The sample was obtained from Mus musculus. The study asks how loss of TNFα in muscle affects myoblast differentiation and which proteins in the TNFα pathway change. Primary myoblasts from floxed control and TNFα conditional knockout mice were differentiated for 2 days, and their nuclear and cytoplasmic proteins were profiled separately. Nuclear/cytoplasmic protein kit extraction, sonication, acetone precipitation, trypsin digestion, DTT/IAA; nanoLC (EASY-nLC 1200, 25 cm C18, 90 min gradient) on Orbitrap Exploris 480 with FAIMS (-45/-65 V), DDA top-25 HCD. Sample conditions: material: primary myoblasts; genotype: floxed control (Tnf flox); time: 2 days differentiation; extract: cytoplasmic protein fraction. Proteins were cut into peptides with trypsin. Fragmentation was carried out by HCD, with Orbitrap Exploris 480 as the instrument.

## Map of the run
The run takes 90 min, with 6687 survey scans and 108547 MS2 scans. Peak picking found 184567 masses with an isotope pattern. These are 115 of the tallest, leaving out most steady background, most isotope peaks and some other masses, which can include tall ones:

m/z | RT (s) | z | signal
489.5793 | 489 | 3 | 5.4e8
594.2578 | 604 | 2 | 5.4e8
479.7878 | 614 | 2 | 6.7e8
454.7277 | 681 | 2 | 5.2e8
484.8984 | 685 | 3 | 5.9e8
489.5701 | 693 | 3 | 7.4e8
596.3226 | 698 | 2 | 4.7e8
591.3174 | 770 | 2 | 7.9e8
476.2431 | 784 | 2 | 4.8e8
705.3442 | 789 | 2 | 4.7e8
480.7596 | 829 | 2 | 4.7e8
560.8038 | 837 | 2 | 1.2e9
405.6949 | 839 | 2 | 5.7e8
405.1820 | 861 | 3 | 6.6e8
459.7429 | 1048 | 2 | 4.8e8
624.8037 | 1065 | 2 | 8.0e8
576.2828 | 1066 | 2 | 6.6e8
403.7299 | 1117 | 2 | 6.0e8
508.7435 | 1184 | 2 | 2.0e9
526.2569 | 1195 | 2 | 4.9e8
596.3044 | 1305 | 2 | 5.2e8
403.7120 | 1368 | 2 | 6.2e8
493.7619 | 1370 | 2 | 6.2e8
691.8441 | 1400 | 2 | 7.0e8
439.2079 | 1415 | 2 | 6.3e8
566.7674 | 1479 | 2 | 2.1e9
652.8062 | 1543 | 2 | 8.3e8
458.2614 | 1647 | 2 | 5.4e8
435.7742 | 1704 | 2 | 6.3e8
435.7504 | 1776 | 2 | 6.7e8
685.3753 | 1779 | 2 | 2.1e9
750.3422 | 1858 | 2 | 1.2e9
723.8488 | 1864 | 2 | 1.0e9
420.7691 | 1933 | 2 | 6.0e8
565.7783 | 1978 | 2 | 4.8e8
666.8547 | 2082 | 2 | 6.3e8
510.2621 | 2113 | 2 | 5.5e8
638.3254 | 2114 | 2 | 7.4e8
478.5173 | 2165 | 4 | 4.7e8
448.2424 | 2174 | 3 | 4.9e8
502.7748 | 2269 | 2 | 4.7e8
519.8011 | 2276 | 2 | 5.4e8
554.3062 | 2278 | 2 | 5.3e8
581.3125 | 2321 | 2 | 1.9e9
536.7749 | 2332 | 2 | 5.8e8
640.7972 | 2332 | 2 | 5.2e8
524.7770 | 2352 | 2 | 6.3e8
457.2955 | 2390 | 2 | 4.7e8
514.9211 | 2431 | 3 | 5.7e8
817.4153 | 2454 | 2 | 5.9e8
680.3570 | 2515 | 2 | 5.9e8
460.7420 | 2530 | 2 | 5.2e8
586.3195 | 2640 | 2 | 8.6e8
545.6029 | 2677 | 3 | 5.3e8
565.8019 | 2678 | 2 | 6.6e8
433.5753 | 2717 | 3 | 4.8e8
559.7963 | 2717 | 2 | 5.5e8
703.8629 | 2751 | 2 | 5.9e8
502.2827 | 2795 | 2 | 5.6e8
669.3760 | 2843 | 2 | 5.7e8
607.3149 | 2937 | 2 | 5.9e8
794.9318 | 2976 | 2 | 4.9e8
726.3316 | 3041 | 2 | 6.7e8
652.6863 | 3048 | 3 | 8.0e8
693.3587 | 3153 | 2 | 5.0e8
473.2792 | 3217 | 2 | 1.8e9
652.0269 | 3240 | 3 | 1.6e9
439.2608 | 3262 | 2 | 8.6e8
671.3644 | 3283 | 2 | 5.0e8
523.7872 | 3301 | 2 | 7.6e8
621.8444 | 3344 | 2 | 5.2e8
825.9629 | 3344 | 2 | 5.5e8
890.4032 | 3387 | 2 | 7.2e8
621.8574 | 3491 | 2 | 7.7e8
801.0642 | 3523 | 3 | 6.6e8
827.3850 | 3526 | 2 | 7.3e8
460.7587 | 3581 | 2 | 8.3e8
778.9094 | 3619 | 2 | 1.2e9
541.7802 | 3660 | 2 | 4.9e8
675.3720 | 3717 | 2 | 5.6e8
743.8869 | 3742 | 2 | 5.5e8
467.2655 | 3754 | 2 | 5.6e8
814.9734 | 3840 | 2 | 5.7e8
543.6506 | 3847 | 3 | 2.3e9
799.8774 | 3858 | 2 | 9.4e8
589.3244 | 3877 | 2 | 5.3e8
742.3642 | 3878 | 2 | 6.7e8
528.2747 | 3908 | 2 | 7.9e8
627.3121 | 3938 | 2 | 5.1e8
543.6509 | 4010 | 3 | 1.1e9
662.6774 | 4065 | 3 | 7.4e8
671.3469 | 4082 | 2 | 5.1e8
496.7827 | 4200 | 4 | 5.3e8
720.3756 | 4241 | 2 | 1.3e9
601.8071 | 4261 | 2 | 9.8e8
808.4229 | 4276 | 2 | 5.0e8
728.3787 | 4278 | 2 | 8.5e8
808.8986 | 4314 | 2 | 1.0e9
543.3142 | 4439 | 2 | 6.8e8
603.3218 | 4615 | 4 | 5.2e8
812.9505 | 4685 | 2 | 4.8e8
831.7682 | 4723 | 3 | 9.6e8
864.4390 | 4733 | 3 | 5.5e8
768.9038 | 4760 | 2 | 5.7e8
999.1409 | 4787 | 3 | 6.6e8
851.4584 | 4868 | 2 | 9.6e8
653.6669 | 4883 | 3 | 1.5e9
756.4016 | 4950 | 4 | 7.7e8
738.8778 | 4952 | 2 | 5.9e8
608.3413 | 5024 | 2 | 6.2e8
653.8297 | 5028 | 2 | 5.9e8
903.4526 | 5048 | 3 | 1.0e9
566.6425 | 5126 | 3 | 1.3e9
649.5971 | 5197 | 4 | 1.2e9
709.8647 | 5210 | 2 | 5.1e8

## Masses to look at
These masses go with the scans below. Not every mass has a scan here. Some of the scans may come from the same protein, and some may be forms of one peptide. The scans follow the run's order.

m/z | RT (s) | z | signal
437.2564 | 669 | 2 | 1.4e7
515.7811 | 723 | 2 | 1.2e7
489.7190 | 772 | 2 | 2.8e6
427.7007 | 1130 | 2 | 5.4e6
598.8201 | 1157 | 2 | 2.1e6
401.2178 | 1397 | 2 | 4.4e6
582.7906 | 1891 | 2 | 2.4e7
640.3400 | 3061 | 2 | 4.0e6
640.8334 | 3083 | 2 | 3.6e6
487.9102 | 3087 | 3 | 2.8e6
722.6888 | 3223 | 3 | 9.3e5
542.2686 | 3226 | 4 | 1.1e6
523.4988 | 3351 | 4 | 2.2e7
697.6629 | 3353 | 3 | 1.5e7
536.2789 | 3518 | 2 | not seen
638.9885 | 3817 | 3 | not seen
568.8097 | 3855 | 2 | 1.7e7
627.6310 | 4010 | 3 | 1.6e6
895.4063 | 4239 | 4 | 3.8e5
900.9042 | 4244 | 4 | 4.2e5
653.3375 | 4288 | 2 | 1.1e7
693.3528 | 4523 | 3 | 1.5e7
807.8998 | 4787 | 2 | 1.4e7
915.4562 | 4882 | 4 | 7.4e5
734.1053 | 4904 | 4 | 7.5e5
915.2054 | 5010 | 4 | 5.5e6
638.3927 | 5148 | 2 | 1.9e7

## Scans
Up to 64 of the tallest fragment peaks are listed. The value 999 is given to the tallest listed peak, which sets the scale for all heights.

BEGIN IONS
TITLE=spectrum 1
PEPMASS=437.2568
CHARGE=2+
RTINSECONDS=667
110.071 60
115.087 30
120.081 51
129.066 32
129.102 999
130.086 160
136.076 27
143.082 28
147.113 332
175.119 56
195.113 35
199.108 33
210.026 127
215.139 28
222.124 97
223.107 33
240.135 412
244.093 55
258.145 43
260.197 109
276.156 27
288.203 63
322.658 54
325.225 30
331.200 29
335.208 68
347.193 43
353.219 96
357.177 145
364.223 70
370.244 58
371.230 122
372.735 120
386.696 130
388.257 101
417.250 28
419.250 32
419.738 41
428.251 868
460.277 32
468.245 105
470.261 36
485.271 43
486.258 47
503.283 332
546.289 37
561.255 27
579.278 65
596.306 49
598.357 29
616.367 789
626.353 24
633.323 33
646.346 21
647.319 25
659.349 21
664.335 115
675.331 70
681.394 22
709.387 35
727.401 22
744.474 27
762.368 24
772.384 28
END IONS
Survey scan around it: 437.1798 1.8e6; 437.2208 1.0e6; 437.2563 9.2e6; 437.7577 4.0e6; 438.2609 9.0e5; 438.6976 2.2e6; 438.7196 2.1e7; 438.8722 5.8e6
Peak annotations: 147.113 (y1 +K), 260.197 (y2 +L), 388.257 (y3 +Q), 503.283 (y4 +D), 616.367 (y5 +L), 372.735 (y6++ +K), 258.145 (b2 +EK), 371.230 (b3 +L), 486.258 (b4 +D), 727.401 (b6 +QL), 129.102 (y1-H2O), 130.086 (y1-NH3), 370.244 (y3-H2O), 485.271 (y4-H2O), 598.357 (y5-H2O), 364.223 (y6-NH3++), 240.135 (b2-H2O), 353.219 (b3-H2O), 468.245 (b4-H2O), 596.306 (b5-H2O), 709.387 (b6-H2O), 428.251 (precursor-H2O++), 244.093 (internal DQ), 357.177 (internal LDQ), 470.261 (internal LDQL)
Possible sequences:
  EKLDQLK, very strong, 99%
Protein: Leucine--tRNA ligase, cytoplasmic (Lars1, Q8BMJ2)
Likely co-fragmented peptide: TPEEIER (2+, m/z 437.22): 175.119 (y1), 199.108 (b2), 417.250 (y3), 546.289 (y4), 675.331 (y5), 772.384 (y6)

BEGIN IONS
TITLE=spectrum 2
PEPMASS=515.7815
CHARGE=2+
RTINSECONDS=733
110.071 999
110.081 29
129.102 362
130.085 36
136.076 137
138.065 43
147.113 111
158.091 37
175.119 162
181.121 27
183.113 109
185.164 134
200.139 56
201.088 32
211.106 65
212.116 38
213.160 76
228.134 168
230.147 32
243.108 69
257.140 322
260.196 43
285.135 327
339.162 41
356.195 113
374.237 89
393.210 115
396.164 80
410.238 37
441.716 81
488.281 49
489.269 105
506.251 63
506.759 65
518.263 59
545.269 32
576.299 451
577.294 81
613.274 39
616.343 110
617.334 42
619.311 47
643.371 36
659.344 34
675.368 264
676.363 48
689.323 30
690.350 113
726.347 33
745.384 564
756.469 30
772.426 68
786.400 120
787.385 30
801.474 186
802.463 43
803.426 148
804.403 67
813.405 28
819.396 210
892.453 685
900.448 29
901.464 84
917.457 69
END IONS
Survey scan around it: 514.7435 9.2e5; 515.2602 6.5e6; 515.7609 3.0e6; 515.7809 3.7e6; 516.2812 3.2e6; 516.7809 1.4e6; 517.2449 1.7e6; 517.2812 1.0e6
Peak annotations: 147.113 (y1 +K), 260.196 (y2 +I), 374.237 (y3 +N), 489.269 (y4 +N[Deamidated]), 576.299 (y5 +S), 675.368 (y6 +V), 803.426 (y7 +Q), 917.457 (y8 +N), 228.134 (b2 +LN), 356.195 (b3 +Q), 129.102 (y1-H2O), 130.085 (y1-NH3), 786.400 (y7-NH3), 393.210 (y7-H2O++), 900.448 (y8-NH3), 211.106 (b2-NH3), 339.162 (b3-NH3), 200.139 (a2)
Possible sequences:
  LNQVSN[Deamidated]NIK, strong, 90%
  LNQVSNN[Deamidated]IK, very weak, 5%
Protein: Very-long-chain 3-oxoacyl-CoA reductase (Hsd17b12, O70503)

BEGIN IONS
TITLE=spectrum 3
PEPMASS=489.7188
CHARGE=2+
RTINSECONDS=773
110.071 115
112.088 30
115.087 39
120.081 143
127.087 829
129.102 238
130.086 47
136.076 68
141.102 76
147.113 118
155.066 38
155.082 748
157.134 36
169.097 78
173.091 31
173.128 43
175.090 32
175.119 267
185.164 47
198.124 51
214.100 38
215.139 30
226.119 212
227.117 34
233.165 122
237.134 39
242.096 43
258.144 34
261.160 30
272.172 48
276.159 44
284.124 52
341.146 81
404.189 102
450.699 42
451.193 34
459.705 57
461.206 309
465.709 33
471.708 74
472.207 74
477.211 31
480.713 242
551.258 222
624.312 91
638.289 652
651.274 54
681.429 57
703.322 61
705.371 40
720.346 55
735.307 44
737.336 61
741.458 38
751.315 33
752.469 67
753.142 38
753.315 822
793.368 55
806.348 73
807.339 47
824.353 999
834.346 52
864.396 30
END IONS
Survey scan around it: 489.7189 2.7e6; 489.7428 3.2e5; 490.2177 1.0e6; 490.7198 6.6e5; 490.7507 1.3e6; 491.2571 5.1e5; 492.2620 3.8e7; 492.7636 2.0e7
Peak annotations: 175.119 (y1 +R), 404.189 (y3 +ND), 551.258 (y4 +F), 638.289 (y5 +S), 753.315 (y6 +D), 824.353 (y7 +A), 461.206 (y8++ +P), 155.082 (b2 +GP), 226.119 (b3 +A), 341.146 (b4 +D), 735.307 (y6-H2O), 806.348 (y7-H2O), 127.087 (a2), 198.124 (a3), 480.713 (precursor-H2O++), 141.102 (internal PA-CO), 169.097 (internal PA), 284.124 (internal PAD), 112.088 (imm R-NH3), 120.081 (imm F)
Possible sequences:
  GPADSFNDR, very strong, 99%
Protein: Leucine--tRNA ligase, cytoplasmic (Lars1, Q8BMJ2)

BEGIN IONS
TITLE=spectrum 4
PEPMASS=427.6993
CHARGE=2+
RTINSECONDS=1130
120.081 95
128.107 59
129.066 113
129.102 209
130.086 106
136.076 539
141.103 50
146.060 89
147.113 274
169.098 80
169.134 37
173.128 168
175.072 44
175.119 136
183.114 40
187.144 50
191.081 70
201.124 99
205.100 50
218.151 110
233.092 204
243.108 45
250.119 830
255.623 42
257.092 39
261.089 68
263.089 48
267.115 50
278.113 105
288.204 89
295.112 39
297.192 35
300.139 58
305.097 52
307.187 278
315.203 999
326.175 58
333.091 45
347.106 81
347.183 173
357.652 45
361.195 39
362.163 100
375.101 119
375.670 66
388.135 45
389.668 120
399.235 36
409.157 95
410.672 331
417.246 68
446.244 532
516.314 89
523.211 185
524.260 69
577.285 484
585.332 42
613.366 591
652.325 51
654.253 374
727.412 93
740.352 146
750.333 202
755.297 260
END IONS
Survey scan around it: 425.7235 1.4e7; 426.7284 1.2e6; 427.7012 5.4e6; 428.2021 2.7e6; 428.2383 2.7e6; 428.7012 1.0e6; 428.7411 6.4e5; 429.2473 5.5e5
Peak annotations: 147.113 (y1 +K), 218.151 (y2 +A), 315.203 (y3 +P), 446.244 (y4 +M), 577.285 (y5 +M), 740.352 (y6 +Y), 278.113 (b2 +NY), 409.157 (b3 +M), 129.102 (y1-H2O), 130.086 (y1-NH3), 201.124 (y2-NH3), 297.192 (y3-H2O), 362.163 (y6-NH3++), 261.089 (b2-NH3), 250.119 (a2), 141.103 (internal PA-CO), 169.098 (internal PA), 263.089 (internal MM), 267.115 (internal YM-CO), 295.112 (internal YM), 300.139 (internal MPA), 136.076 (imm Y)
Possible sequences:
  NYMMPAK, very strong, 99%
Protein: Leucine--tRNA ligase, cytoplasmic (Lars1, Q8BMJ2)

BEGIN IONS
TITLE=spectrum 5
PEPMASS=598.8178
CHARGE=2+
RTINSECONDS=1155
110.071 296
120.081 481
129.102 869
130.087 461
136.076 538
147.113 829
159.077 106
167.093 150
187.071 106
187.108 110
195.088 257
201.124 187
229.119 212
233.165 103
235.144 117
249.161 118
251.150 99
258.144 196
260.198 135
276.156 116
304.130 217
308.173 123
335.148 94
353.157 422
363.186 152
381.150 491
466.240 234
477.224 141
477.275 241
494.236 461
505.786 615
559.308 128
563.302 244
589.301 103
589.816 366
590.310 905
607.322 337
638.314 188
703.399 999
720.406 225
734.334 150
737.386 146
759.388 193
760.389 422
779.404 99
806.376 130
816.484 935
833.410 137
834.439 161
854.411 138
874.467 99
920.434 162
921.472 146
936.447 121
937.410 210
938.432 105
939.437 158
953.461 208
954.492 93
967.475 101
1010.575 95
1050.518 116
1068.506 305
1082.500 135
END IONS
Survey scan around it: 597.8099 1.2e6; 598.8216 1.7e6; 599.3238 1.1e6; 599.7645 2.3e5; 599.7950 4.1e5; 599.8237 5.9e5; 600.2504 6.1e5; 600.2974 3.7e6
Peak annotations: 147.113 (y1 +K), 276.156 (y2 +E), 363.186 (y3 +S), 477.224 (y4 +N), 590.310 (y5 +L), 703.399 (y6 +L), 816.484 (y7 +L), 477.275 (y8++ +H), 1010.575 (y9 +G), 505.786 (y9++), 563.302 (y10++ +N[Deamidated]), 187.071 (b2 +AN[Deamidated]), 381.150 (b4 +GH), 494.236 (b5 +L), 607.322 (b6 +L), 720.406 (b7 +L), 834.439 (b8 +N), 921.472 (b9 +S), 1050.518 (b10 +E), 129.102 (y1-H2O), 130.087 (y1-NH3), 258.144 (y2-H2O), 589.301 (b6-H2O), 159.077 (a2), 353.157 (a4), 466.240 (a5), 589.816 (precursor-H2O++), 167.093 (internal GH-CO), 195.088 (internal GH), 251.150 (internal HL), 308.173 (internal GHL), 110.071 (imm H)
Possible sequences:
  AN[Deamidated]GHLLLNSEK, very strong, 99%
Protein: Leucine--tRNA ligase, cytoplasmic (Lars1, Q8BMJ2)

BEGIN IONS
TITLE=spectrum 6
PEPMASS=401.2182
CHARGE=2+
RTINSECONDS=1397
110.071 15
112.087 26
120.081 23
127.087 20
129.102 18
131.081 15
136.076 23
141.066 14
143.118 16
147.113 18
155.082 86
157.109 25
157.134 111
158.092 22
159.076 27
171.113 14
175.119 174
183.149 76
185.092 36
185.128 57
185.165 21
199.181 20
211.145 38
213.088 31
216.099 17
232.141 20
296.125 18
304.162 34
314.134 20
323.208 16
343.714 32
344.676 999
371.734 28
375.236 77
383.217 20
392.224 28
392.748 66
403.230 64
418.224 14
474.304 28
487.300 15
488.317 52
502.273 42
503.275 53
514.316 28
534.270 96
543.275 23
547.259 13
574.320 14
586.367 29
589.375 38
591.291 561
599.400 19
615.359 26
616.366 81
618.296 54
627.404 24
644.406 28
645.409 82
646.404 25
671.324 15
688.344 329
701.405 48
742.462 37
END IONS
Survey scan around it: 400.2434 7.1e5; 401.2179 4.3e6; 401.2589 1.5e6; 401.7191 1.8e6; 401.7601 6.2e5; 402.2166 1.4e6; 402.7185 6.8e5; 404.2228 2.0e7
Peak annotations: 175.119 (y1 +R), 304.162 (y2 +E), 403.230 (y3 +V), 534.270 (y4 +M), 591.291 (y5 +G), 688.344 (y6 +P), 344.676 (y6++), 211.145 (b2 +LP), 157.109 (y1-H2O), 158.092 (y1-NH3), 671.324 (y6-NH3), 183.149 (a2), 127.087 (internal PG-CO), 155.082 (internal PG), 112.087 (imm R-NH3)
Possible sequences:
  LPGMVER, very strong, 99%
Protein: Very-long-chain 3-oxoacyl-CoA reductase (Hsd17b12, O70503) (or a close relative)

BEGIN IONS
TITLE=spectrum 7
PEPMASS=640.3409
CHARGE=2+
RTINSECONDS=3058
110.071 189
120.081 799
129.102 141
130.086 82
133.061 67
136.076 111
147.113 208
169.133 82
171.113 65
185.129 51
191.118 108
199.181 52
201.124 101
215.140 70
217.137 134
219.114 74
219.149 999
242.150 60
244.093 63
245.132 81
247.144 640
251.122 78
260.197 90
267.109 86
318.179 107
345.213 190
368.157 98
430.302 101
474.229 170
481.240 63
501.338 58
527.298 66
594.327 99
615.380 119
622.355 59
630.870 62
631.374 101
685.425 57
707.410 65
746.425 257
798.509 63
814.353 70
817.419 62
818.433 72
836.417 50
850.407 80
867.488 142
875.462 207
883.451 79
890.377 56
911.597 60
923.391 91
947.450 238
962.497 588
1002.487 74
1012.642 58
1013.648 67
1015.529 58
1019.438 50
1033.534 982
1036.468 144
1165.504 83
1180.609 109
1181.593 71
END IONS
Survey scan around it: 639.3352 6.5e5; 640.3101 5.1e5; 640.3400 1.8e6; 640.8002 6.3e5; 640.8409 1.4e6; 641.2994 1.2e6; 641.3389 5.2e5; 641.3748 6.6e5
Peak annotations: 147.113 (y1 +K), 260.197 (y2 +I), 430.302 (y4 +GI), 501.338 (y5 +A), 615.380 (y6 +N), 746.425 (y7 +M), 875.462 (y8 +E), 962.497 (y9 +S), 1033.534 (y10 +A), 1180.609 (y11 +F), 247.144 (b2 +VF), 318.179 (b3 +A), 129.102 (y1-H2O), 130.086 (y1-NH3), 1015.529 (y10-H2O), 890.377 (b9-NH3), 219.149 (a2), 171.113 (internal GI), 191.118 (internal FA-CO), 219.114 (internal FA), 242.150 (internal AGI), 120.081 (imm F)
Possible sequences:
  VFASEMNAGIIK, very strong, 99%
Protein: Leucine--tRNA ligase, cytoplasmic (Lars1, Q8BMJ2)

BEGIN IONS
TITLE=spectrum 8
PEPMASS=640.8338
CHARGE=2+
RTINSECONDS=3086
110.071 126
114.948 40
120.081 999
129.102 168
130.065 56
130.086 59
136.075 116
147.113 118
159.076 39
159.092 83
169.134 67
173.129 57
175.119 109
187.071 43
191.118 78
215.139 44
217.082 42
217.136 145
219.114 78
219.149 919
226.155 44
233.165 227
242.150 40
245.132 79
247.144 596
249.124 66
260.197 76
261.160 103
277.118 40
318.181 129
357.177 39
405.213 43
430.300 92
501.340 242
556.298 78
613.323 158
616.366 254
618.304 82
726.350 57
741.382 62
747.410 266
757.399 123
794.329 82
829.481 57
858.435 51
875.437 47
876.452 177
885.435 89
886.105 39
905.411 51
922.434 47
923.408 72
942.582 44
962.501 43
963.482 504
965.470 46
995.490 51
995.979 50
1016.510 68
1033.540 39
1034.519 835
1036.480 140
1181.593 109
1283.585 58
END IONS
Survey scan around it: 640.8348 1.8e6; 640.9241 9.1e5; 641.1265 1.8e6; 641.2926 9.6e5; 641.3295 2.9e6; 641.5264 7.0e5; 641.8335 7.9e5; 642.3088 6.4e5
Compared with scan 7, this peptide measures about 0.99 Da heavier. Shared peaks include scan 7's b2, b3, y1, y2, y4 and y5. Shifted by that mass: scan 7's y6 to 616.366, y7 to 747.410, y8 to 876.452, y9 to 963.482, y10 to 1034.519.
Peak annotations: 147.113 (y1 +K), 260.197 (y2 +I), 430.300 (y4 +GI), 501.340 (y5 +A), 616.366 (y6 +N[Deamidated]), 747.410 (y7 +M), 876.452 (y8 +E), 963.482 (y9 +S), 1034.519 (y10 +A), 1181.593 (y11 +F), 247.144 (b2 +VF), 318.181 (b3 +A), 405.213 (b4 +S), 129.102 (y1-H2O), 130.086 (y1-NH3), 858.435 (y8-H2O), 1016.510 (y10-H2O), 219.149 (a2), 159.076 (internal AS), 187.071 (internal N[Deamidated]A), 191.118 (internal FA-CO), 217.082 (internal SE), 219.114 (internal FA), 242.150 (internal AGI), 357.177 (internal N[Deamidated]AGI), 120.081 (imm F)
Possible sequences:
  VFASEMN[Deamidated]AGIIK, very strong, 99%
Protein: Leucine--tRNA ligase, cytoplasmic (Lars1, Q8BMJ2)

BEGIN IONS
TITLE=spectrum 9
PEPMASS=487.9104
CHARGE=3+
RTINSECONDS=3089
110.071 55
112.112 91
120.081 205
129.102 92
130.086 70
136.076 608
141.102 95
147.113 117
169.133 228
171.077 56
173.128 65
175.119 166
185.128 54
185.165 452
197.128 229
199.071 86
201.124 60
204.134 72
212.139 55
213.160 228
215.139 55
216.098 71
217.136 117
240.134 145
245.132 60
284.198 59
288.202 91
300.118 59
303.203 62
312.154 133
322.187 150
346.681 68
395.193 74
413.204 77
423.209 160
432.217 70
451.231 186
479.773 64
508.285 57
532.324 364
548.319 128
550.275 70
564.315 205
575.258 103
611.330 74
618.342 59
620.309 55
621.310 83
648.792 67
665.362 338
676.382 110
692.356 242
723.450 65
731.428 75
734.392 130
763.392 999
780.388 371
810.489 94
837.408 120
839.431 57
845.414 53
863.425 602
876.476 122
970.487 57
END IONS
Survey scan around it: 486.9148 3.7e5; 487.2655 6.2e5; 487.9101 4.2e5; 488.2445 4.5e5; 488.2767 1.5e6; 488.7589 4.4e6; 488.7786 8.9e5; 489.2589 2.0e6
Peak annotations: 175.119 (y1 +R), 288.202 (y2 +L), 611.330 (y5 +AHD), 839.431 (y7 +EV), 970.487 (y8 +M), 216.098 (b2 +SQ), 199.071 (b2-NH3), 110.071 (imm H), 136.076 (imm Y)
Possible sequences:
  SQYLMEVAHDLR, weak, 60%
Protein: Leucine--tRNA ligase, cytoplasmic (Lars1, Q8BMJ2), if the peptide is right

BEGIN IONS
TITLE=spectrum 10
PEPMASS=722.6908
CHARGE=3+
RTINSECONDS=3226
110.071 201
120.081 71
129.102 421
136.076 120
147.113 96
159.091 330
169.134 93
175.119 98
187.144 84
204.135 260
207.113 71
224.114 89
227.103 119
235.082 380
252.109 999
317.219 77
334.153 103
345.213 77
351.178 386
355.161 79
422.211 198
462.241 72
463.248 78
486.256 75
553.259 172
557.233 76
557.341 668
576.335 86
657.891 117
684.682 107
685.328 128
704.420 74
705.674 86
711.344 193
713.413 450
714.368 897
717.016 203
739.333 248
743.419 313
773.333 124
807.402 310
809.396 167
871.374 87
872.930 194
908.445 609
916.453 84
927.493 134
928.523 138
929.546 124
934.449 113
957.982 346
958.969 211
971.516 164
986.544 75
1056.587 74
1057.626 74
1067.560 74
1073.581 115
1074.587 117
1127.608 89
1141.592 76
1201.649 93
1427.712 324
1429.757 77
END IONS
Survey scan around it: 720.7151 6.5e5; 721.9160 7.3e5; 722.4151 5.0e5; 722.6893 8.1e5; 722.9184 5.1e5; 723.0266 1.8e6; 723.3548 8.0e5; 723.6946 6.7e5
Peak annotations: 175.119 (y1 +R), 557.341 (y5), 743.419 (y6 +W), 986.544 (y8 +DK), 1073.581 (y9 +S), 1427.712 (y12 +PEQ), 714.368 (y12++), 807.402 (y13++ +W), 872.930 (y14++ +M), 908.445 (y15++ +A), 957.982 (y16++ +V), 252.109 (b2 +NH), 351.178 (b3 +V), 422.211 (b4 +A), 553.259 (b5 +M), 739.333 (b6 +W), 235.082 (b2-NH3), 334.153 (b3-NH3), 224.114 (a2), 711.344 (a6), 717.016 (precursor-NH3+++), 227.103 (internal PE), 355.161 (internal PEQ), 110.071 (imm H), 159.091 (imm W), 1074.587 (y9 M+1)
Possible sequences:
  NHVAMWPEQSDKWPVSVR, very strong, 99%
Protein: Leucine--tRNA ligase, cytoplasmic (Lars1, Q8BMJ2)

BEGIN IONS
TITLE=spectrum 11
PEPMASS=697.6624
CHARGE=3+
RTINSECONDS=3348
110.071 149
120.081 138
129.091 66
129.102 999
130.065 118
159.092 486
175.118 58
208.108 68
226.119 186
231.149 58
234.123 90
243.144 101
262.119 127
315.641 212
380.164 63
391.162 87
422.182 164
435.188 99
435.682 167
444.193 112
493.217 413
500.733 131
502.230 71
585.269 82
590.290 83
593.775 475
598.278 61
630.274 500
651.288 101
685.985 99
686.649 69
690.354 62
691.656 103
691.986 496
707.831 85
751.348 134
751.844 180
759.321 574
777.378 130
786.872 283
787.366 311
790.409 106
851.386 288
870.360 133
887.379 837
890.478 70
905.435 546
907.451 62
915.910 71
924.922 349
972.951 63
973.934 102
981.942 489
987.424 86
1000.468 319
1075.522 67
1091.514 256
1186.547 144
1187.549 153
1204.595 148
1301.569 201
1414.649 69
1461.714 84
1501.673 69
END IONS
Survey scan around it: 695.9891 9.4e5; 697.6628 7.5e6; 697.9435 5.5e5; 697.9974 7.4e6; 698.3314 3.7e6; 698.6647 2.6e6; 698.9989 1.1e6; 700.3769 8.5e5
Peak annotations: 175.118 (y1 +R), 422.182 (y3 +C[Carbamidomethyl]S), 493.217 (y4 +A), 630.274 (y5 +H), 315.641 (y5++), 759.321 (y6 +E), 380.164 (y6++), 887.379 (y7 +Q), 444.193 (y7++), 1000.468 (y8 +L), 500.733 (y8++), 1186.547 (y9 +W), 593.775 (y9++), 1301.569 (y10 +D), 651.288 (y10++), 1414.649 (y11 +L), 707.831 (y11++), 1501.673 (y12 +S), 751.348 (y12++), 786.872 (y13++ +A), 851.386 (y14++ +E), 924.922 (y15++ +F), 981.942 (y16++ +N), 243.144 (b2 +KN), 590.290 (b5 +FEA), 790.409 (b7 +SL), 905.435 (b8 +D), 1091.514 (b9 +W), 1204.595 (b10 +L), 1461.714 (b12 +QE), 870.360 (y7-NH3), 435.188 (y7-H2O++), 435.682 (y7-NH3++), 585.269 (y9-NH3++), 915.910 (y15-H2O++), 226.119 (b2-NH3), 502.230 (b4-NH3), 691.656 (precursor-H2O+++), 691.986 (precursor-NH3+++), 234.123 (internal NF-CO), 262.119 (internal NF), 391.162 (internal NFE), 110.071 (imm H), 120.081 (imm F), 159.092 (imm W), 751.844 (y12++ M+1), 1187.549 (y9 M+1)
Possible sequences:
  KNFEASLDWLQEHAC[Carbamidomethyl]SR, very strong, 99%
Protein: Leucine--tRNA ligase, cytoplasmic (Lars1, Q8BMJ2)

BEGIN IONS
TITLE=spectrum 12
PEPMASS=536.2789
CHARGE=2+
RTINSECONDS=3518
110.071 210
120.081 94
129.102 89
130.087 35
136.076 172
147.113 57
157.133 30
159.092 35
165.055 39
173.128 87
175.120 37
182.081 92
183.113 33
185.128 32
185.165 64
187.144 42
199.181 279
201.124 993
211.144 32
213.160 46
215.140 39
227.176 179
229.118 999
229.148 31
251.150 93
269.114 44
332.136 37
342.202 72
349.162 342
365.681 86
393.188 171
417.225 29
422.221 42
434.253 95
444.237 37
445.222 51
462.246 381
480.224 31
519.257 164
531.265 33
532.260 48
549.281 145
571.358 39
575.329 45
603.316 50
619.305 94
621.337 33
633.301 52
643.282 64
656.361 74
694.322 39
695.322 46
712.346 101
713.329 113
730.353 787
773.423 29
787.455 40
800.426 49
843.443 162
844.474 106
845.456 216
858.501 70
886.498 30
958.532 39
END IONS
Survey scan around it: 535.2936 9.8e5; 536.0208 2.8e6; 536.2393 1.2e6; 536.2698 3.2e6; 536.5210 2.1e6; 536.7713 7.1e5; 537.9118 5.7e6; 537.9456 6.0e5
Peak annotations: 182.081 (y1 +Y), 269.114 (y2 +S), 519.257 (y4 +HL), 633.301 (y5 +N), 730.353 (y6 +P), 365.681 (y6++), 843.443 (y7 +I), 422.221 (y7++), 229.118 (b2 +DL), 342.202 (b3 +I), 712.346 (y6-H2O), 713.329 (y6-NH3), 201.124 (a2), 199.181 (internal LI-CO), 211.144 (internal IP), 227.176 (internal LI), 251.150 (internal HL), 349.162 (internal PNH), 462.246 (internal IPNH), 549.281 (internal PNHLS), 110.071 (imm H), 136.076 (imm Y)
Possible sequences:
  DLIPNHLSY, very strong, 99%
Protein: Leucine--tRNA ligase, cytoplasmic (Lars1, Q8BMJ2)

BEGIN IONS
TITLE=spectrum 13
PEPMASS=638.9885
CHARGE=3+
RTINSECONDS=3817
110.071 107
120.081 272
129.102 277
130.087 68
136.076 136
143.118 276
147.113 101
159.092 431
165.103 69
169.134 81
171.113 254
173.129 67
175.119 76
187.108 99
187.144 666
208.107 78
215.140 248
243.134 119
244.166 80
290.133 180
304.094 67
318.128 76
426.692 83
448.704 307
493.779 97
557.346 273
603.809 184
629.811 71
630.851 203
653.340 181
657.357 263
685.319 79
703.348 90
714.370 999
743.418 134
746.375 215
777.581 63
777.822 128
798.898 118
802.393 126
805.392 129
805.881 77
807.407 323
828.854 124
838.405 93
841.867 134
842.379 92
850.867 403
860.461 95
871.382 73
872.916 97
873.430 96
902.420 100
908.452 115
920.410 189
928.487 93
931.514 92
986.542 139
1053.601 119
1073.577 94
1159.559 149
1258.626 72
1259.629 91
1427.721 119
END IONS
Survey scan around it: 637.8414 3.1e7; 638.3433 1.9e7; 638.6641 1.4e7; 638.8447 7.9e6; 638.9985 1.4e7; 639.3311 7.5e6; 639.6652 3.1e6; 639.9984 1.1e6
Compared with scan 10, the neutral mass is about 251.11 Da lighter. Recurring here: that scan's y6, y8, y9, y12, y12++, y13++, y14++ and y15++.
Peak annotations: 175.119 (y1 +R), 557.346 (y5), 743.418 (y6 +W), 986.542 (y8 +DK), 493.779 (y8++), 1073.577 (y9 +S), 1427.721 (y12 +PEQ), 714.370 (y12++), 807.407 (y13++ +W), 872.916 (y14++ +M), 908.452 (y15++ +A), 171.113 (b2 +VA), 842.379 (b7), 798.898 (y13-NH3++), 143.118 (a2), 685.319 (internal PEQSDK), 159.092 (imm W)
Possible sequences:
  VAMWPEQSDKWPVSVR, very strong, 99%
Protein: Leucine--tRNA ligase, cytoplasmic (Lars1, Q8BMJ2)

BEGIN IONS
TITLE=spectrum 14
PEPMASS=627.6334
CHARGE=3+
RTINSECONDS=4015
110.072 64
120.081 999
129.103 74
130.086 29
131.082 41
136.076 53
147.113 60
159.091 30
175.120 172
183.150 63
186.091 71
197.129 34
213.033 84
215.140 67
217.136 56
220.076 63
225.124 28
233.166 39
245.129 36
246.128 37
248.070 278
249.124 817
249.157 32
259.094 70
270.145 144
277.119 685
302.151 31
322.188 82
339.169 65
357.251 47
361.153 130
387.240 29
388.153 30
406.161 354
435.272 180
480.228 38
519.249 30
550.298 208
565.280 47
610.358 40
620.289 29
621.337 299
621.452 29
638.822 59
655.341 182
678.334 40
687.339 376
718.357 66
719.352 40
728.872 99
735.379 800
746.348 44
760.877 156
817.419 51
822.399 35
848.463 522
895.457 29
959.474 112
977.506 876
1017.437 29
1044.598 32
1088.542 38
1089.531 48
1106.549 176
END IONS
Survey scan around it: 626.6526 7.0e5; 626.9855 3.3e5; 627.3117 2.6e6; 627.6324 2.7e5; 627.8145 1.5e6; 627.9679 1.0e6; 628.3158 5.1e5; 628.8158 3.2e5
Peak annotations: 147.113 (y1 +K), 357.251 (y3 +PI), 480.228 (y8++), 565.280 (y10++ +GL), 638.822 (y11++ +F), 687.339 (y12++ +P), 760.877 (y13++ +F), 817.419 (y14++ +L), 248.070 (b2 +SC[Carbamidomethyl]), 361.153 (b3 +L), 129.103 (y1-H2O), 130.086 (y1-NH3), 655.341 (y12-CH4SO++), 678.334 (y12-H2O++), 728.872 (y13-CH4SO++), 220.076 (a2), 302.151 (internal PFG), 110.072 (imm H), 120.081 (imm F)
Possible sequences:
  SC[Carbamidomethyl]LFPFGLHC[Carbamidomethyl]TGM[Oxidation]PIK, very strong, 99%
Protein: Leucine--tRNA ligase, cytoplasmic (Lars1, Q8BMJ2)
Likely co-fragmented peptide: FEELNADLFR (2+, m/z 627.31): 175.120 (y1), 277.119 (b2), 322.188 (y2), 406.161 (b3), 435.272 (y3), 519.249 (b4), 550.298 (y4), 621.337 (y5), 735.379 (y6), 848.463 (y7), 977.506 (y8), 1106.549 (y9)

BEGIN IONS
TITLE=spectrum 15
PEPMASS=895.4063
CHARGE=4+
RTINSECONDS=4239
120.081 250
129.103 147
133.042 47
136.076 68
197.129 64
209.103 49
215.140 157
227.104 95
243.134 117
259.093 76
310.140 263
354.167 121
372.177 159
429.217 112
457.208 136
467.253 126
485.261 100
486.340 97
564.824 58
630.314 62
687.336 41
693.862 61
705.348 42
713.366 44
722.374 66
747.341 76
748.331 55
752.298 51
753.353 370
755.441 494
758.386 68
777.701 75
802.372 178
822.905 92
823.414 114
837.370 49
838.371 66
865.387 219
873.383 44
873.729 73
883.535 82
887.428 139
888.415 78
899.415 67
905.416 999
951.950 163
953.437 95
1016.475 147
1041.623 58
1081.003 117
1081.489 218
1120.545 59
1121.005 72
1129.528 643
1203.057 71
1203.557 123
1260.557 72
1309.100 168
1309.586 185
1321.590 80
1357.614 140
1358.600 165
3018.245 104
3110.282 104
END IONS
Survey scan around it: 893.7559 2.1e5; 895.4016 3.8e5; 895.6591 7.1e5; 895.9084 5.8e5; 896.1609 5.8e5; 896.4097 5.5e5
Peak annotations: 486.340 (y4), 755.441 (y7 +PGD), 883.535 (y8 +K), 1041.623 (y10 +SA), 564.824 (y11++ +S), 693.862 (y13++ +EE), 758.386 (y14++ +E), 822.905 (y15++ +E), 887.428 (y16++ +E), 951.950 (y17++ +E), 1016.475 (y18++ +E), 1081.003 (y19++ +E), 1129.528 (y20++ +P), 753.353 (y20+++), 1203.057 (y21++ +F), 802.372 (y21+++), 1260.557 (y22++ +D), 1309.100 (y23++ +P), 1357.614 (y24++ +P), 905.416 (y24+++), 243.134 (b2 +EI), 372.177 (b3 +E), 485.261 (b4 +L), 705.348 (b6 +YG), 865.387 (b7 +C[Carbamidomethyl]), 1321.590 (b11), 1121.005 (y20-NH3++), 354.167 (b3-H2O), 467.253 (b4-H2O), 630.314 (b5-H2O), 687.336 (b6-H2O), 215.140 (a2), 227.104 (internal PE), 259.093 (internal EE), 310.140 (internal PPD), 457.208 (internal PPDF), 120.081 (imm F), 133.042 (imm C(cam)), 136.076 (imm Y), 823.414 (y15++ M+1), 1203.557 (y21++ M+1)
Possible sequences:
  EIELYGC[Carbamidomethyl]PPDFPEEEEEEEESSAKPGDIVVR, very strong, 99%
Protein: Leucine--tRNA ligase, cytoplasmic (Lars1, Q8BMJ2)

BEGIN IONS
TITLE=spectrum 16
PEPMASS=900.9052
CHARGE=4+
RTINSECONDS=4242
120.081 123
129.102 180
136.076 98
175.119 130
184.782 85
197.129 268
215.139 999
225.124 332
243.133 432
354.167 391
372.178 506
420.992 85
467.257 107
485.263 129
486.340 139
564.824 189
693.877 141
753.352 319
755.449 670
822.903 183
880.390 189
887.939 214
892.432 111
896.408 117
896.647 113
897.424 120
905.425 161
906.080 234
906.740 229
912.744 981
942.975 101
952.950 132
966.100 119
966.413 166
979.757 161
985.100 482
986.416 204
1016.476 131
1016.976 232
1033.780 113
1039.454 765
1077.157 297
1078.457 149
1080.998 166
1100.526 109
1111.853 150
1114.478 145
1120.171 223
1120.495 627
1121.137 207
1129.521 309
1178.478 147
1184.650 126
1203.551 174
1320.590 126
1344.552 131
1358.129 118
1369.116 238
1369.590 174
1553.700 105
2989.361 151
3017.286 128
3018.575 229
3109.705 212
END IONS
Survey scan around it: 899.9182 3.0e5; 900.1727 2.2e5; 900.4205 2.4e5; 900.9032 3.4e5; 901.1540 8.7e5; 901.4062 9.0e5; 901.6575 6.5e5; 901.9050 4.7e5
Against scan 15, this peptide measures about 22.00 Da heavier. Recurring here: scan 15's y7, y11++, y13++, y15++, y18++, y19++, y20++ and y20+++. Shifted by that mass, divided by the ion's charge: that scan's y24+++ to 912.744.
Peak annotations: 175.119 (y1 +R), 486.340 (y4 +IVV), 755.449 (y7 +PGD), 564.824 (y11++), 693.877 (y13++ +EE), 822.903 (y15++ +EE), 1016.476 (y18++ +EEE), 1080.998 (y19++ +E), 1129.521 (y20++ +P), 753.352 (y20+++), 880.390 (y23+++ +PD[Cation:Na]F), 912.744 (y24+++ +P), 966.100 (y25+++ +C[Carbamidomethyl]), 985.100 (y26+++ +G), 1039.454 (y27+++ +Y), 1077.157 (y28+++ +L), 1120.171 (y29+++ +E), 243.133 (b2 +EI), 372.178 (b3 +E), 485.263 (b4 +L), 225.124 (b2-H2O), 354.167 (b3-H2O), 467.257 (b4-H2O), 1178.478 (b10-H2O), 215.139 (a2), 896.408 (precursor-H2O++++), 896.647 (precursor-NH3++++), 120.081 (imm F), 136.076 (imm Y), 1016.976 (y18++ M+1), 1120.495 (y29+++ M+1)
Possible sequences:
  EIELYGC[Carbamidomethyl]PPDFPEEEEEEEESSAKPGDIVVR, carrying a sodium ion in place of a proton (+21.982 Da) at an undetermined site, strong, 90%
Protein: Leucine--tRNA ligase, cytoplasmic (Lars1, Q8BMJ2)

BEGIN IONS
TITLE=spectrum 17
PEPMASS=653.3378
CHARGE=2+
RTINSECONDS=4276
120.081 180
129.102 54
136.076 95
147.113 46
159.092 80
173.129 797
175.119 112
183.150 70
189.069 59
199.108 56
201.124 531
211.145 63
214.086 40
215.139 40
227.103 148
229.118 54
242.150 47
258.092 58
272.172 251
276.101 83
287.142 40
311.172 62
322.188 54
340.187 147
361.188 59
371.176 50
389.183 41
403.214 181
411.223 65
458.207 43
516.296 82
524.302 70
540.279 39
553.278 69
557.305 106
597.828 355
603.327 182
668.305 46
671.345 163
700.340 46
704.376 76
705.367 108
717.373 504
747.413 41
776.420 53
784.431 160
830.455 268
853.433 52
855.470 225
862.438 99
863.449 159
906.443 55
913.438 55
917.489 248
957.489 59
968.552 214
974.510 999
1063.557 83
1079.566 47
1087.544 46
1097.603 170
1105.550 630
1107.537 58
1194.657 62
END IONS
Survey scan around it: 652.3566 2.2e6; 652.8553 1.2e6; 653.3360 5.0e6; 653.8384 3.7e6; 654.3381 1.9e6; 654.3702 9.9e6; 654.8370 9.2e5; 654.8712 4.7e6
Peak annotations: 175.119 (y1 +R), 272.172 (y2 +P), 403.214 (y3 +M), 516.296 (y4 +I), 603.327 (y5 +S), 717.373 (y6 +N), 830.455 (y7 +I), 917.489 (y8 +S), 974.510 (y9 +G), 1105.550 (y10 +M), 553.278 (y10++), 201.124 (b2 +SL), 389.183 (b4 +MG), 700.340 (y6-NH3), 957.489 (y9-NH3), 1087.544 (y10-H2O), 371.176 (b4-H2O), 458.207 (b5-H2O), 173.129 (a2), 361.188 (a4), 189.069 (internal MG), 258.092 (internal MGS-H2O), 276.101 (internal MGS)
Possible sequences:
  SLMGSINSIMPR, very strong, 99%
Protein: Very-long-chain 3-oxoacyl-CoA reductase (Hsd17b12, O70503)

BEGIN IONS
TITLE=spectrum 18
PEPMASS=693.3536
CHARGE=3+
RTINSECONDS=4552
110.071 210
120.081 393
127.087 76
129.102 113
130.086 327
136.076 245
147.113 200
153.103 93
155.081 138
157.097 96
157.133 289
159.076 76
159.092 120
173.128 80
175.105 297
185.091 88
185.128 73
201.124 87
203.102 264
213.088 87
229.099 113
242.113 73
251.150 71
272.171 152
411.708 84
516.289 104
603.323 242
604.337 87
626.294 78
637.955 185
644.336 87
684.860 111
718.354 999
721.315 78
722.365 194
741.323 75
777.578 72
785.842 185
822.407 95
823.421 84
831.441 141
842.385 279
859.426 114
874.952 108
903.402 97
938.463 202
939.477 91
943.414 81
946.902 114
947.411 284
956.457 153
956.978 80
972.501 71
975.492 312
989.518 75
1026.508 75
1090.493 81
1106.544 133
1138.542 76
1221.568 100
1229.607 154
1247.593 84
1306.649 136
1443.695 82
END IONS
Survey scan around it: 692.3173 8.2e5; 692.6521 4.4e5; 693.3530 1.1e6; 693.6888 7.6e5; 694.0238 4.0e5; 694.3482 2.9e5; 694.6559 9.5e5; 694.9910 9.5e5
Compared with scan 17, the neutral mass is about 772.38 Da heavier. Recurring here: scan 17's y2, y4 and y5.
Peak annotations: 272.171 (y2 +PR), 516.289 (y4 +IM), 603.323 (y5 +S), 718.354 (y6 +N[Deamidated]), 831.441 (y7 +I), 975.492 (y9 +GS), 1106.544 (y10 +M), 1306.649 (y12 +SL), 1443.695 (y13 +H), 722.365 (y13++), 938.463 (y17++), 203.102 (b2 +TT), 859.426 (b8), 972.501 (b9 +L), 1247.593 (b12 +MGS), 185.091 (b2-H2O), 242.113 (b3-H2O), 1229.607 (b12-H2O), 175.105 (a2), 159.076 (internal TG), 173.128 (internal SL-CO), 201.124 (internal SL), 229.099 (internal MP), 251.150 (internal IH), 110.071 (imm H), 136.076 (imm Y)
Possible sequences:
  TTGYVIHSLMGSIN[Deamidated]SIMPR, very strong, 99%
Protein: Very-long-chain 3-oxoacyl-CoA reductase (Hsd17b12, O70503)

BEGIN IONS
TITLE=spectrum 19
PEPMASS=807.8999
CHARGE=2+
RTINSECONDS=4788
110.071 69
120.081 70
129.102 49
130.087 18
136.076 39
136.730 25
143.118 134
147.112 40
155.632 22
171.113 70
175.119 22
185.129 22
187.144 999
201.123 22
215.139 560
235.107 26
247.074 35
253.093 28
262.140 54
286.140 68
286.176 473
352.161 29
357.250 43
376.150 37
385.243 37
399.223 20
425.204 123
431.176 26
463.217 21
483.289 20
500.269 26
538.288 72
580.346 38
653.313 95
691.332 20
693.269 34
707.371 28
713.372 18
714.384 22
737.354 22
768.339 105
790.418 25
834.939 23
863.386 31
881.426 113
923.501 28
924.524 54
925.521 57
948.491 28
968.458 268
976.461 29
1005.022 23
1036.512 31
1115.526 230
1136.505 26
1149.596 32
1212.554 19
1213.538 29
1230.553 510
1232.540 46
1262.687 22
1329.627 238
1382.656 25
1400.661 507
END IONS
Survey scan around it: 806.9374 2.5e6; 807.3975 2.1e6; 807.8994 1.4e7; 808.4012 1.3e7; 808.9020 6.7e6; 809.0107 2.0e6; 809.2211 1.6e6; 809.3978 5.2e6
Peak annotations: 147.112 (y1 +K), 262.140 (y2 +D), 425.204 (y3 +Y), 538.288 (y4 +I), 653.313 (y5 +D), 768.339 (y6 +D), 881.426 (y7 +L), 968.458 (y8 +S), 1115.526 (y9 +F), 1230.553 (y10 +D), 1329.627 (y11 +V), 1400.661 (y12 +A), 215.139 (b2 +TI), 286.176 (b3 +A), 385.243 (b4 +V), 500.269 (b5 +D), 129.102 (y1-H2O), 130.087 (y1-NH3), 1213.538 (y10-NH3), 1382.656 (y12-H2O), 187.144 (a2), 357.250 (a4), 143.118 (internal AV-CO), 171.113 (internal AV), 185.129 (internal IA), 201.123 (internal SL), 235.107 (internal FS), 286.140 (internal AVD), 399.223 (internal IAVD), 431.176 (internal SLDD), 463.217 (internal DFSL), 120.081 (imm F), 136.076 (imm Y)
Possible sequences:
  TIAVDFSLDDIYDK, very strong, 99%
Protein: Very-long-chain 3-oxoacyl-CoA reductase (Hsd17b12, O70503)

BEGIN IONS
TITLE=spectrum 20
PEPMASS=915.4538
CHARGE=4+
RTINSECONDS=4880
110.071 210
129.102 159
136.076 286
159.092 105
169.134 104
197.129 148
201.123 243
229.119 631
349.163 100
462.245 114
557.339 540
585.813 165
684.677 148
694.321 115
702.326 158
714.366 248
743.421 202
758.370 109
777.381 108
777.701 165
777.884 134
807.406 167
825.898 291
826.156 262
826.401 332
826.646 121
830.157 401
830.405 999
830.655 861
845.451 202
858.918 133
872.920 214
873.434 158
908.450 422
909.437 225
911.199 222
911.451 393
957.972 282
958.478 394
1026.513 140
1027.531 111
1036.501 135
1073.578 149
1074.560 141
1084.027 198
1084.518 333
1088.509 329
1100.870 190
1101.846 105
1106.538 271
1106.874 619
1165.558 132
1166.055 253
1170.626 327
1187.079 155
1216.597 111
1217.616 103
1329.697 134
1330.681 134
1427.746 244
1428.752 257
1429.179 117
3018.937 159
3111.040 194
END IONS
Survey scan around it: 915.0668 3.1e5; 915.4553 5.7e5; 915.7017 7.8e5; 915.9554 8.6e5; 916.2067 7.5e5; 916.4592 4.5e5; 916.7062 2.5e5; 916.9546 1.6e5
Compared with scan 10, the neutral mass is about 1492.74 Da heavier. Recurring here: scan 10's y5, y6, y9, y12++, y13++ and y15++.
Peak annotations: 557.339 (y5), 743.421 (y6 +W), 1073.578 (y9 +SDK), 1330.681 (y11 +EQ), 1427.746 (y12 +P), 714.366 (y12++), 807.406 (y13++ +W), 908.450 (y15++ +AM), 1026.513 (y17++ +HV), 684.677 (y17+++), 1084.027 (y18++ +N[Deamidated]), 1165.558 (y19++ +Y), 777.381 (y19+++), 1106.538 (y27+++), 830.157 (y27++++), 229.119 (b2 +DL), 1216.597 (b10), 1329.697 (b11 +I), 872.920 (b14++ +YN[Deamidated]H), 957.972 (b16++ +VA), 873.434 (b8-NH3), 1036.501 (b9-NH3), 201.123 (a2), 911.199 (precursor-NH3++++), 349.163 (internal PNH), 462.245 (internal IPNH), 110.071 (imm H), 136.076 (imm Y), 159.092 (imm W), 830.405 (y27++++ M+1), 830.655 (y27++++ M+2), 911.451 (precursor-NH3++++ M+1), 958.478 (b16++ M+1), 1106.874 (y27+++ M+1), 1166.055 (y19++ M+1), 1428.752 (y12 M+1)
Possible sequences:
  DLIPNHLSYYIYN[Deamidated]HVAMWPEQSDKWPVSVR, strong, 90%
Protein: Leucine--tRNA ligase, cytoplasmic (Lars1, Q8BMJ2)

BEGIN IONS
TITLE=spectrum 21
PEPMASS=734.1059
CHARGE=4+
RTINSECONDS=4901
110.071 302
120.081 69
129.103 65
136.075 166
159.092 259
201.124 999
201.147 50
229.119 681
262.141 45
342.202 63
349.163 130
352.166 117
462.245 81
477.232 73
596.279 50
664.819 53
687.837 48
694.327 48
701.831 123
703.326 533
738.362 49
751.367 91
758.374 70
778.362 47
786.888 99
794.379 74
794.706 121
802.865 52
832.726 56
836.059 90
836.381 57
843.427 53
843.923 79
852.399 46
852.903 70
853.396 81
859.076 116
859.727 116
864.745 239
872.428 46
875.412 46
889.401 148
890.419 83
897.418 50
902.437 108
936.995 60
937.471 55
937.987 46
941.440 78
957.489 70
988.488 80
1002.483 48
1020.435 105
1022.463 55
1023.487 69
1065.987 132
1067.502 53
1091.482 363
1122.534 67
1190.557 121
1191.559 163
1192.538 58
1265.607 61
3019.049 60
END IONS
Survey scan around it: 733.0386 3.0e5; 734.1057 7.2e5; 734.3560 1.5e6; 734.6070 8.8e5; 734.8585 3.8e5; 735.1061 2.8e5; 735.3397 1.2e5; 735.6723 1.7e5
Compared with scan 20, the neutral mass is about 725.39 Da lighter. The peaks in common include scan 20's b2. Moved by the same mass, divided by the ion's charge: scan 20's y19++ to 802.865 (y13++ here), y27+++ to 864.745 (y21+++ here).
Peak annotations: 262.141 (y2 +DK), 477.232 (y4 +QS), 703.326 (y6 +PE), 352.166 (y6++), 889.401 (y7 +W), 1020.435 (y8 +M), 1091.482 (y9 +A), 1190.557 (y10 +V), 802.865 (y13++ +YNH), 1022.463 (y16++ +YYI), 1065.987 (y17++ +S), 1122.534 (y18++ +L), 794.379 (y19+++ +H), 864.745 (y21+++ +PN), 902.437 (y22+++ +I), 229.119 (b2 +DL), 342.202 (b3 +I), 872.428 (b14++), 957.489 (b16++ +VA), 129.103 (y1-H2O), 738.362 (b12-NH3++), 201.124 (a2), 349.163 (internal PNH), 462.245 (internal IPNH), 110.071 (imm H), 136.075 (imm Y), 159.092 (imm W), 1191.559 (y10 M+1)
Possible sequences:
  DLIPNHLSYYIYNHVAMWPEQSDK, very strong, 99%
Protein: Leucine--tRNA ligase, cytoplasmic (Lars1, Q8BMJ2)

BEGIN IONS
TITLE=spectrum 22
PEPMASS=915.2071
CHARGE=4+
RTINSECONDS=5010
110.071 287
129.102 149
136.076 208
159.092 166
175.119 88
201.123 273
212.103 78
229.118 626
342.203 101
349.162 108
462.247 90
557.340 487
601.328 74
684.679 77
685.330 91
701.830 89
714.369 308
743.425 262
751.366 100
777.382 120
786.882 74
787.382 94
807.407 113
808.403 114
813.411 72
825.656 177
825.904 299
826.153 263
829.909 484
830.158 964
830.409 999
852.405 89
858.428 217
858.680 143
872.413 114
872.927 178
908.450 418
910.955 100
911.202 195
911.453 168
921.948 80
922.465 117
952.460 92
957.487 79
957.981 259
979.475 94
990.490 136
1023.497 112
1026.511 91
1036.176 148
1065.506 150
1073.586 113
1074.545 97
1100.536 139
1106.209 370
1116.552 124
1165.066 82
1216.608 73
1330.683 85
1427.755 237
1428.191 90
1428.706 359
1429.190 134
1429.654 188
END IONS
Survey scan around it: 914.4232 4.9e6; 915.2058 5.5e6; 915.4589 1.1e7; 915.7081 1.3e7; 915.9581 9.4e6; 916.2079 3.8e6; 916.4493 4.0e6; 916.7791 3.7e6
Relative to scan 20, this peptide measures about 0.99 Da lighter. Shared peaks include that scan's y9, y11, y12, y12++, y13++, y15++, y17++ and y17+++. Shifted by that mass, divided by the ion's charge: that scan's b16++ to 957.487, y19++ to 1165.066, y27+++ to 1106.209, y27++++ to 829.909.
Peak annotations: 175.119 (y1 +R), 557.340 (y5), 743.425 (y6 +W), 1073.586 (y9 +SDK), 601.328 (y10++ +Q), 1330.683 (y11 +E), 1427.755 (y12 +P), 714.369 (y12++), 807.407 (y13++ +W), 872.927 (y14++ +M), 908.450 (y15++ +A), 957.981 (y16++ +V), 1026.511 (y17++ +H), 684.679 (y17+++), 1165.066 (y19++ +YN), 1428.191 (y23++), 952.460 (y23+++), 1106.209 (y27+++), 829.909 (y27++++), 229.118 (b2 +DL), 342.203 (b3 +I), 1216.608 (b10), 921.948 (b15++), 957.487 (b16++ +A), 1074.545 (y18-H2O++), 201.123 (a2), 910.955 (precursor-NH3++++), 212.103 (internal PN), 349.162 (internal PNH), 462.247 (internal IPNH), 110.071 (imm H), 136.076 (imm Y), 159.092 (imm W), 830.158 (y27++++ M+1), 830.409 (y27++++ M+2), 911.202 (precursor-NH3++++ M+1), 911.453 (precursor-NH3++++ M+2)
Possible sequences:
  DLIPNHLSYYIYNHVAMWPEQSDKWPVSVR, very strong, 99%
Protein: Leucine--tRNA ligase, cytoplasmic (Lars1, Q8BMJ2)

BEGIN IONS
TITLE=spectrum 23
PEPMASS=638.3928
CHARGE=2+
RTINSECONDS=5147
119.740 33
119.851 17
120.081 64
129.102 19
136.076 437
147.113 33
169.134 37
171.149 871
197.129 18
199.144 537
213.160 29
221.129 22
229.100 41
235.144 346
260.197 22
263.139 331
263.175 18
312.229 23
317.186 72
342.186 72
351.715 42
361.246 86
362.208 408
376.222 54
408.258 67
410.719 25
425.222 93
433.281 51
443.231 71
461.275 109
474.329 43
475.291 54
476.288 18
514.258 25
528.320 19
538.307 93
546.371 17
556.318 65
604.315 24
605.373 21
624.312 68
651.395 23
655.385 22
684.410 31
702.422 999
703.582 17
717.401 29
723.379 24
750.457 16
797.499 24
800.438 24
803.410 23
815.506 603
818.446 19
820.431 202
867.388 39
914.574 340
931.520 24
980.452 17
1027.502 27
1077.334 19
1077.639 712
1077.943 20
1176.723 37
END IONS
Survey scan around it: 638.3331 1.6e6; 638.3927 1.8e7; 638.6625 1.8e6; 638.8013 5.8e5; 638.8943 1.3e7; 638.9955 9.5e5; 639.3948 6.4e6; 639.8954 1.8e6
Peak annotations: 147.113 (y1 +K), 260.197 (y2 +I), 361.246 (y3 +T), 474.329 (y4 +L), 605.373 (y5 +M), 702.422 (y6 +P), 351.715 (y6++), 815.506 (y7 +L), 408.258 (y7++), 914.574 (y8 +V), 1077.639 (y9 +Y), 199.144 (b2 +VV), 362.208 (b3 +Y), 461.275 (b4 +V), 129.102 (y1-H2O), 684.410 (y6-H2O), 797.499 (y7-H2O), 171.149 (a2), 433.281 (a4), 213.160 (internal VL), 229.100 (internal PM), 235.144 (internal VY-CO), 263.139 (internal VY), 342.186 (internal LPM), 376.222 (internal YVL), 443.231 (internal PMLT), 475.291 (internal VYVL), 556.318 (internal PMLTI), 136.076 (imm Y)
Possible sequences:
  VVYVLPMLTIK, very strong, 99%
Protein: Leucine--tRNA ligase, cytoplasmic (Lars1, Q8BMJ2)
Likely co-fragmented peptide: LAMQEFM[Oxidation]ILPVGASSFR (3+, m/z 638.33): 624.312 (y6), 723.379 (y7), 820.431 (y8), 980.452 (b8)

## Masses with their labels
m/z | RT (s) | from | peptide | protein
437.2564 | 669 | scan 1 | EKLDQLK | Lars1
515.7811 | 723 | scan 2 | LNQVSN[Deamidated]NIK (site uncertain) | Hsd17b12
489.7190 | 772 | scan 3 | GPADSFNDR | Lars1
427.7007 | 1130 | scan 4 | NYMMPAK | Lars1
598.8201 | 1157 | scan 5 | AN[Deamidated]GHLLLNSEK | Lars1
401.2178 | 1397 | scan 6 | LPGMVER | Hsd17b12 (or a close relative)
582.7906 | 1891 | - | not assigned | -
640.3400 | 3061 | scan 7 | VFASEMNAGIIK | Lars1
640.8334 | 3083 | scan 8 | VFASEMN[Deamidated]AGIIK | Lars1
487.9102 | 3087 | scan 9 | SQYLMEVAHDLR (uncertain) | Lars1, if the peptide is right
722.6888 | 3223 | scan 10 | NHVAMWPEQSDKWPVSVR | Lars1
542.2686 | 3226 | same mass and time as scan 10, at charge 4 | NHVAMWPEQSDKWPVSVR | Lars1
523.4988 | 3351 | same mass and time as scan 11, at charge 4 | KNFEASLDWLQEHAC[Carbamidomethyl]SR | Lars1
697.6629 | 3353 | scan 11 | KNFEASLDWLQEHAC[Carbamidomethyl]SR | Lars1
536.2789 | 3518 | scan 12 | DLIPNHLSY | Lars1
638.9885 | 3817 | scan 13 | VAMWPEQSDKWPVSVR | Lars1
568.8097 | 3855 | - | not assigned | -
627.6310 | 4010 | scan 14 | SC[Carbamidomethyl]LFPFGLHC[Carbamidomethyl]TGM[Oxidation]PIK | Lars1
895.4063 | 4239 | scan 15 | EIELYGC[Carbamidomethyl]PPDFPEEEEEEEESSAKPGDIVVR | Lars1
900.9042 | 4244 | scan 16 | EIELYGC[Carbamidomethyl]PPDFPEEEEEEEESSAKPGDIVVR with a sodium ion in place of a proton (+21.982 Da) (unlocalised) | Lars1
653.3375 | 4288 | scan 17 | SLMGSINSIMPR | Hsd17b12
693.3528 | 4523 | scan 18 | TTGYVIHSLMGSIN[Deamidated]SIMPR | Hsd17b12
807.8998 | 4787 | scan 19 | TIAVDFSLDDIYDK | Hsd17b12
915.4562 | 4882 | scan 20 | DLIPNHLSYYIYN[Deamidated]HVAMWPEQSDKWPVSVR | Lars1
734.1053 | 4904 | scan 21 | DLIPNHLSYYIYNHVAMWPEQSDK | Lars1
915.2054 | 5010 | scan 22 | DLIPNHLSYYIYNHVAMWPEQSDKWPVSVR | Lars1
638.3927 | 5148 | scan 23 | VVYVLPMLTIK | Lars1

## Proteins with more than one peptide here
- Scans 1, 3, 4, 5, 7, 8, 10, 11, 12, 13, 14, 15, 16, 20, 21, 22 and 23: 14 peptides of Leucine--tRNA ligase, cytoplasmic (Lars1, Q8BMJ2). These scans cover residues 85-100, 109-139, 373-383, 561-577, 655-661, 678-718, 789-809 and 917-923 of its 1178 residues. Scan 9 may belong here too.
- Scans 2, 6, 17, 18 and 19: 5 peptides of Very-long-chain 3-oxoacyl-CoA reductase (Hsd17b12, O70503). These scans cover residues 87-95, 104-117, 173-179 and 269-287 of its 312 residues. 1 of the peptides could also come from a close relative.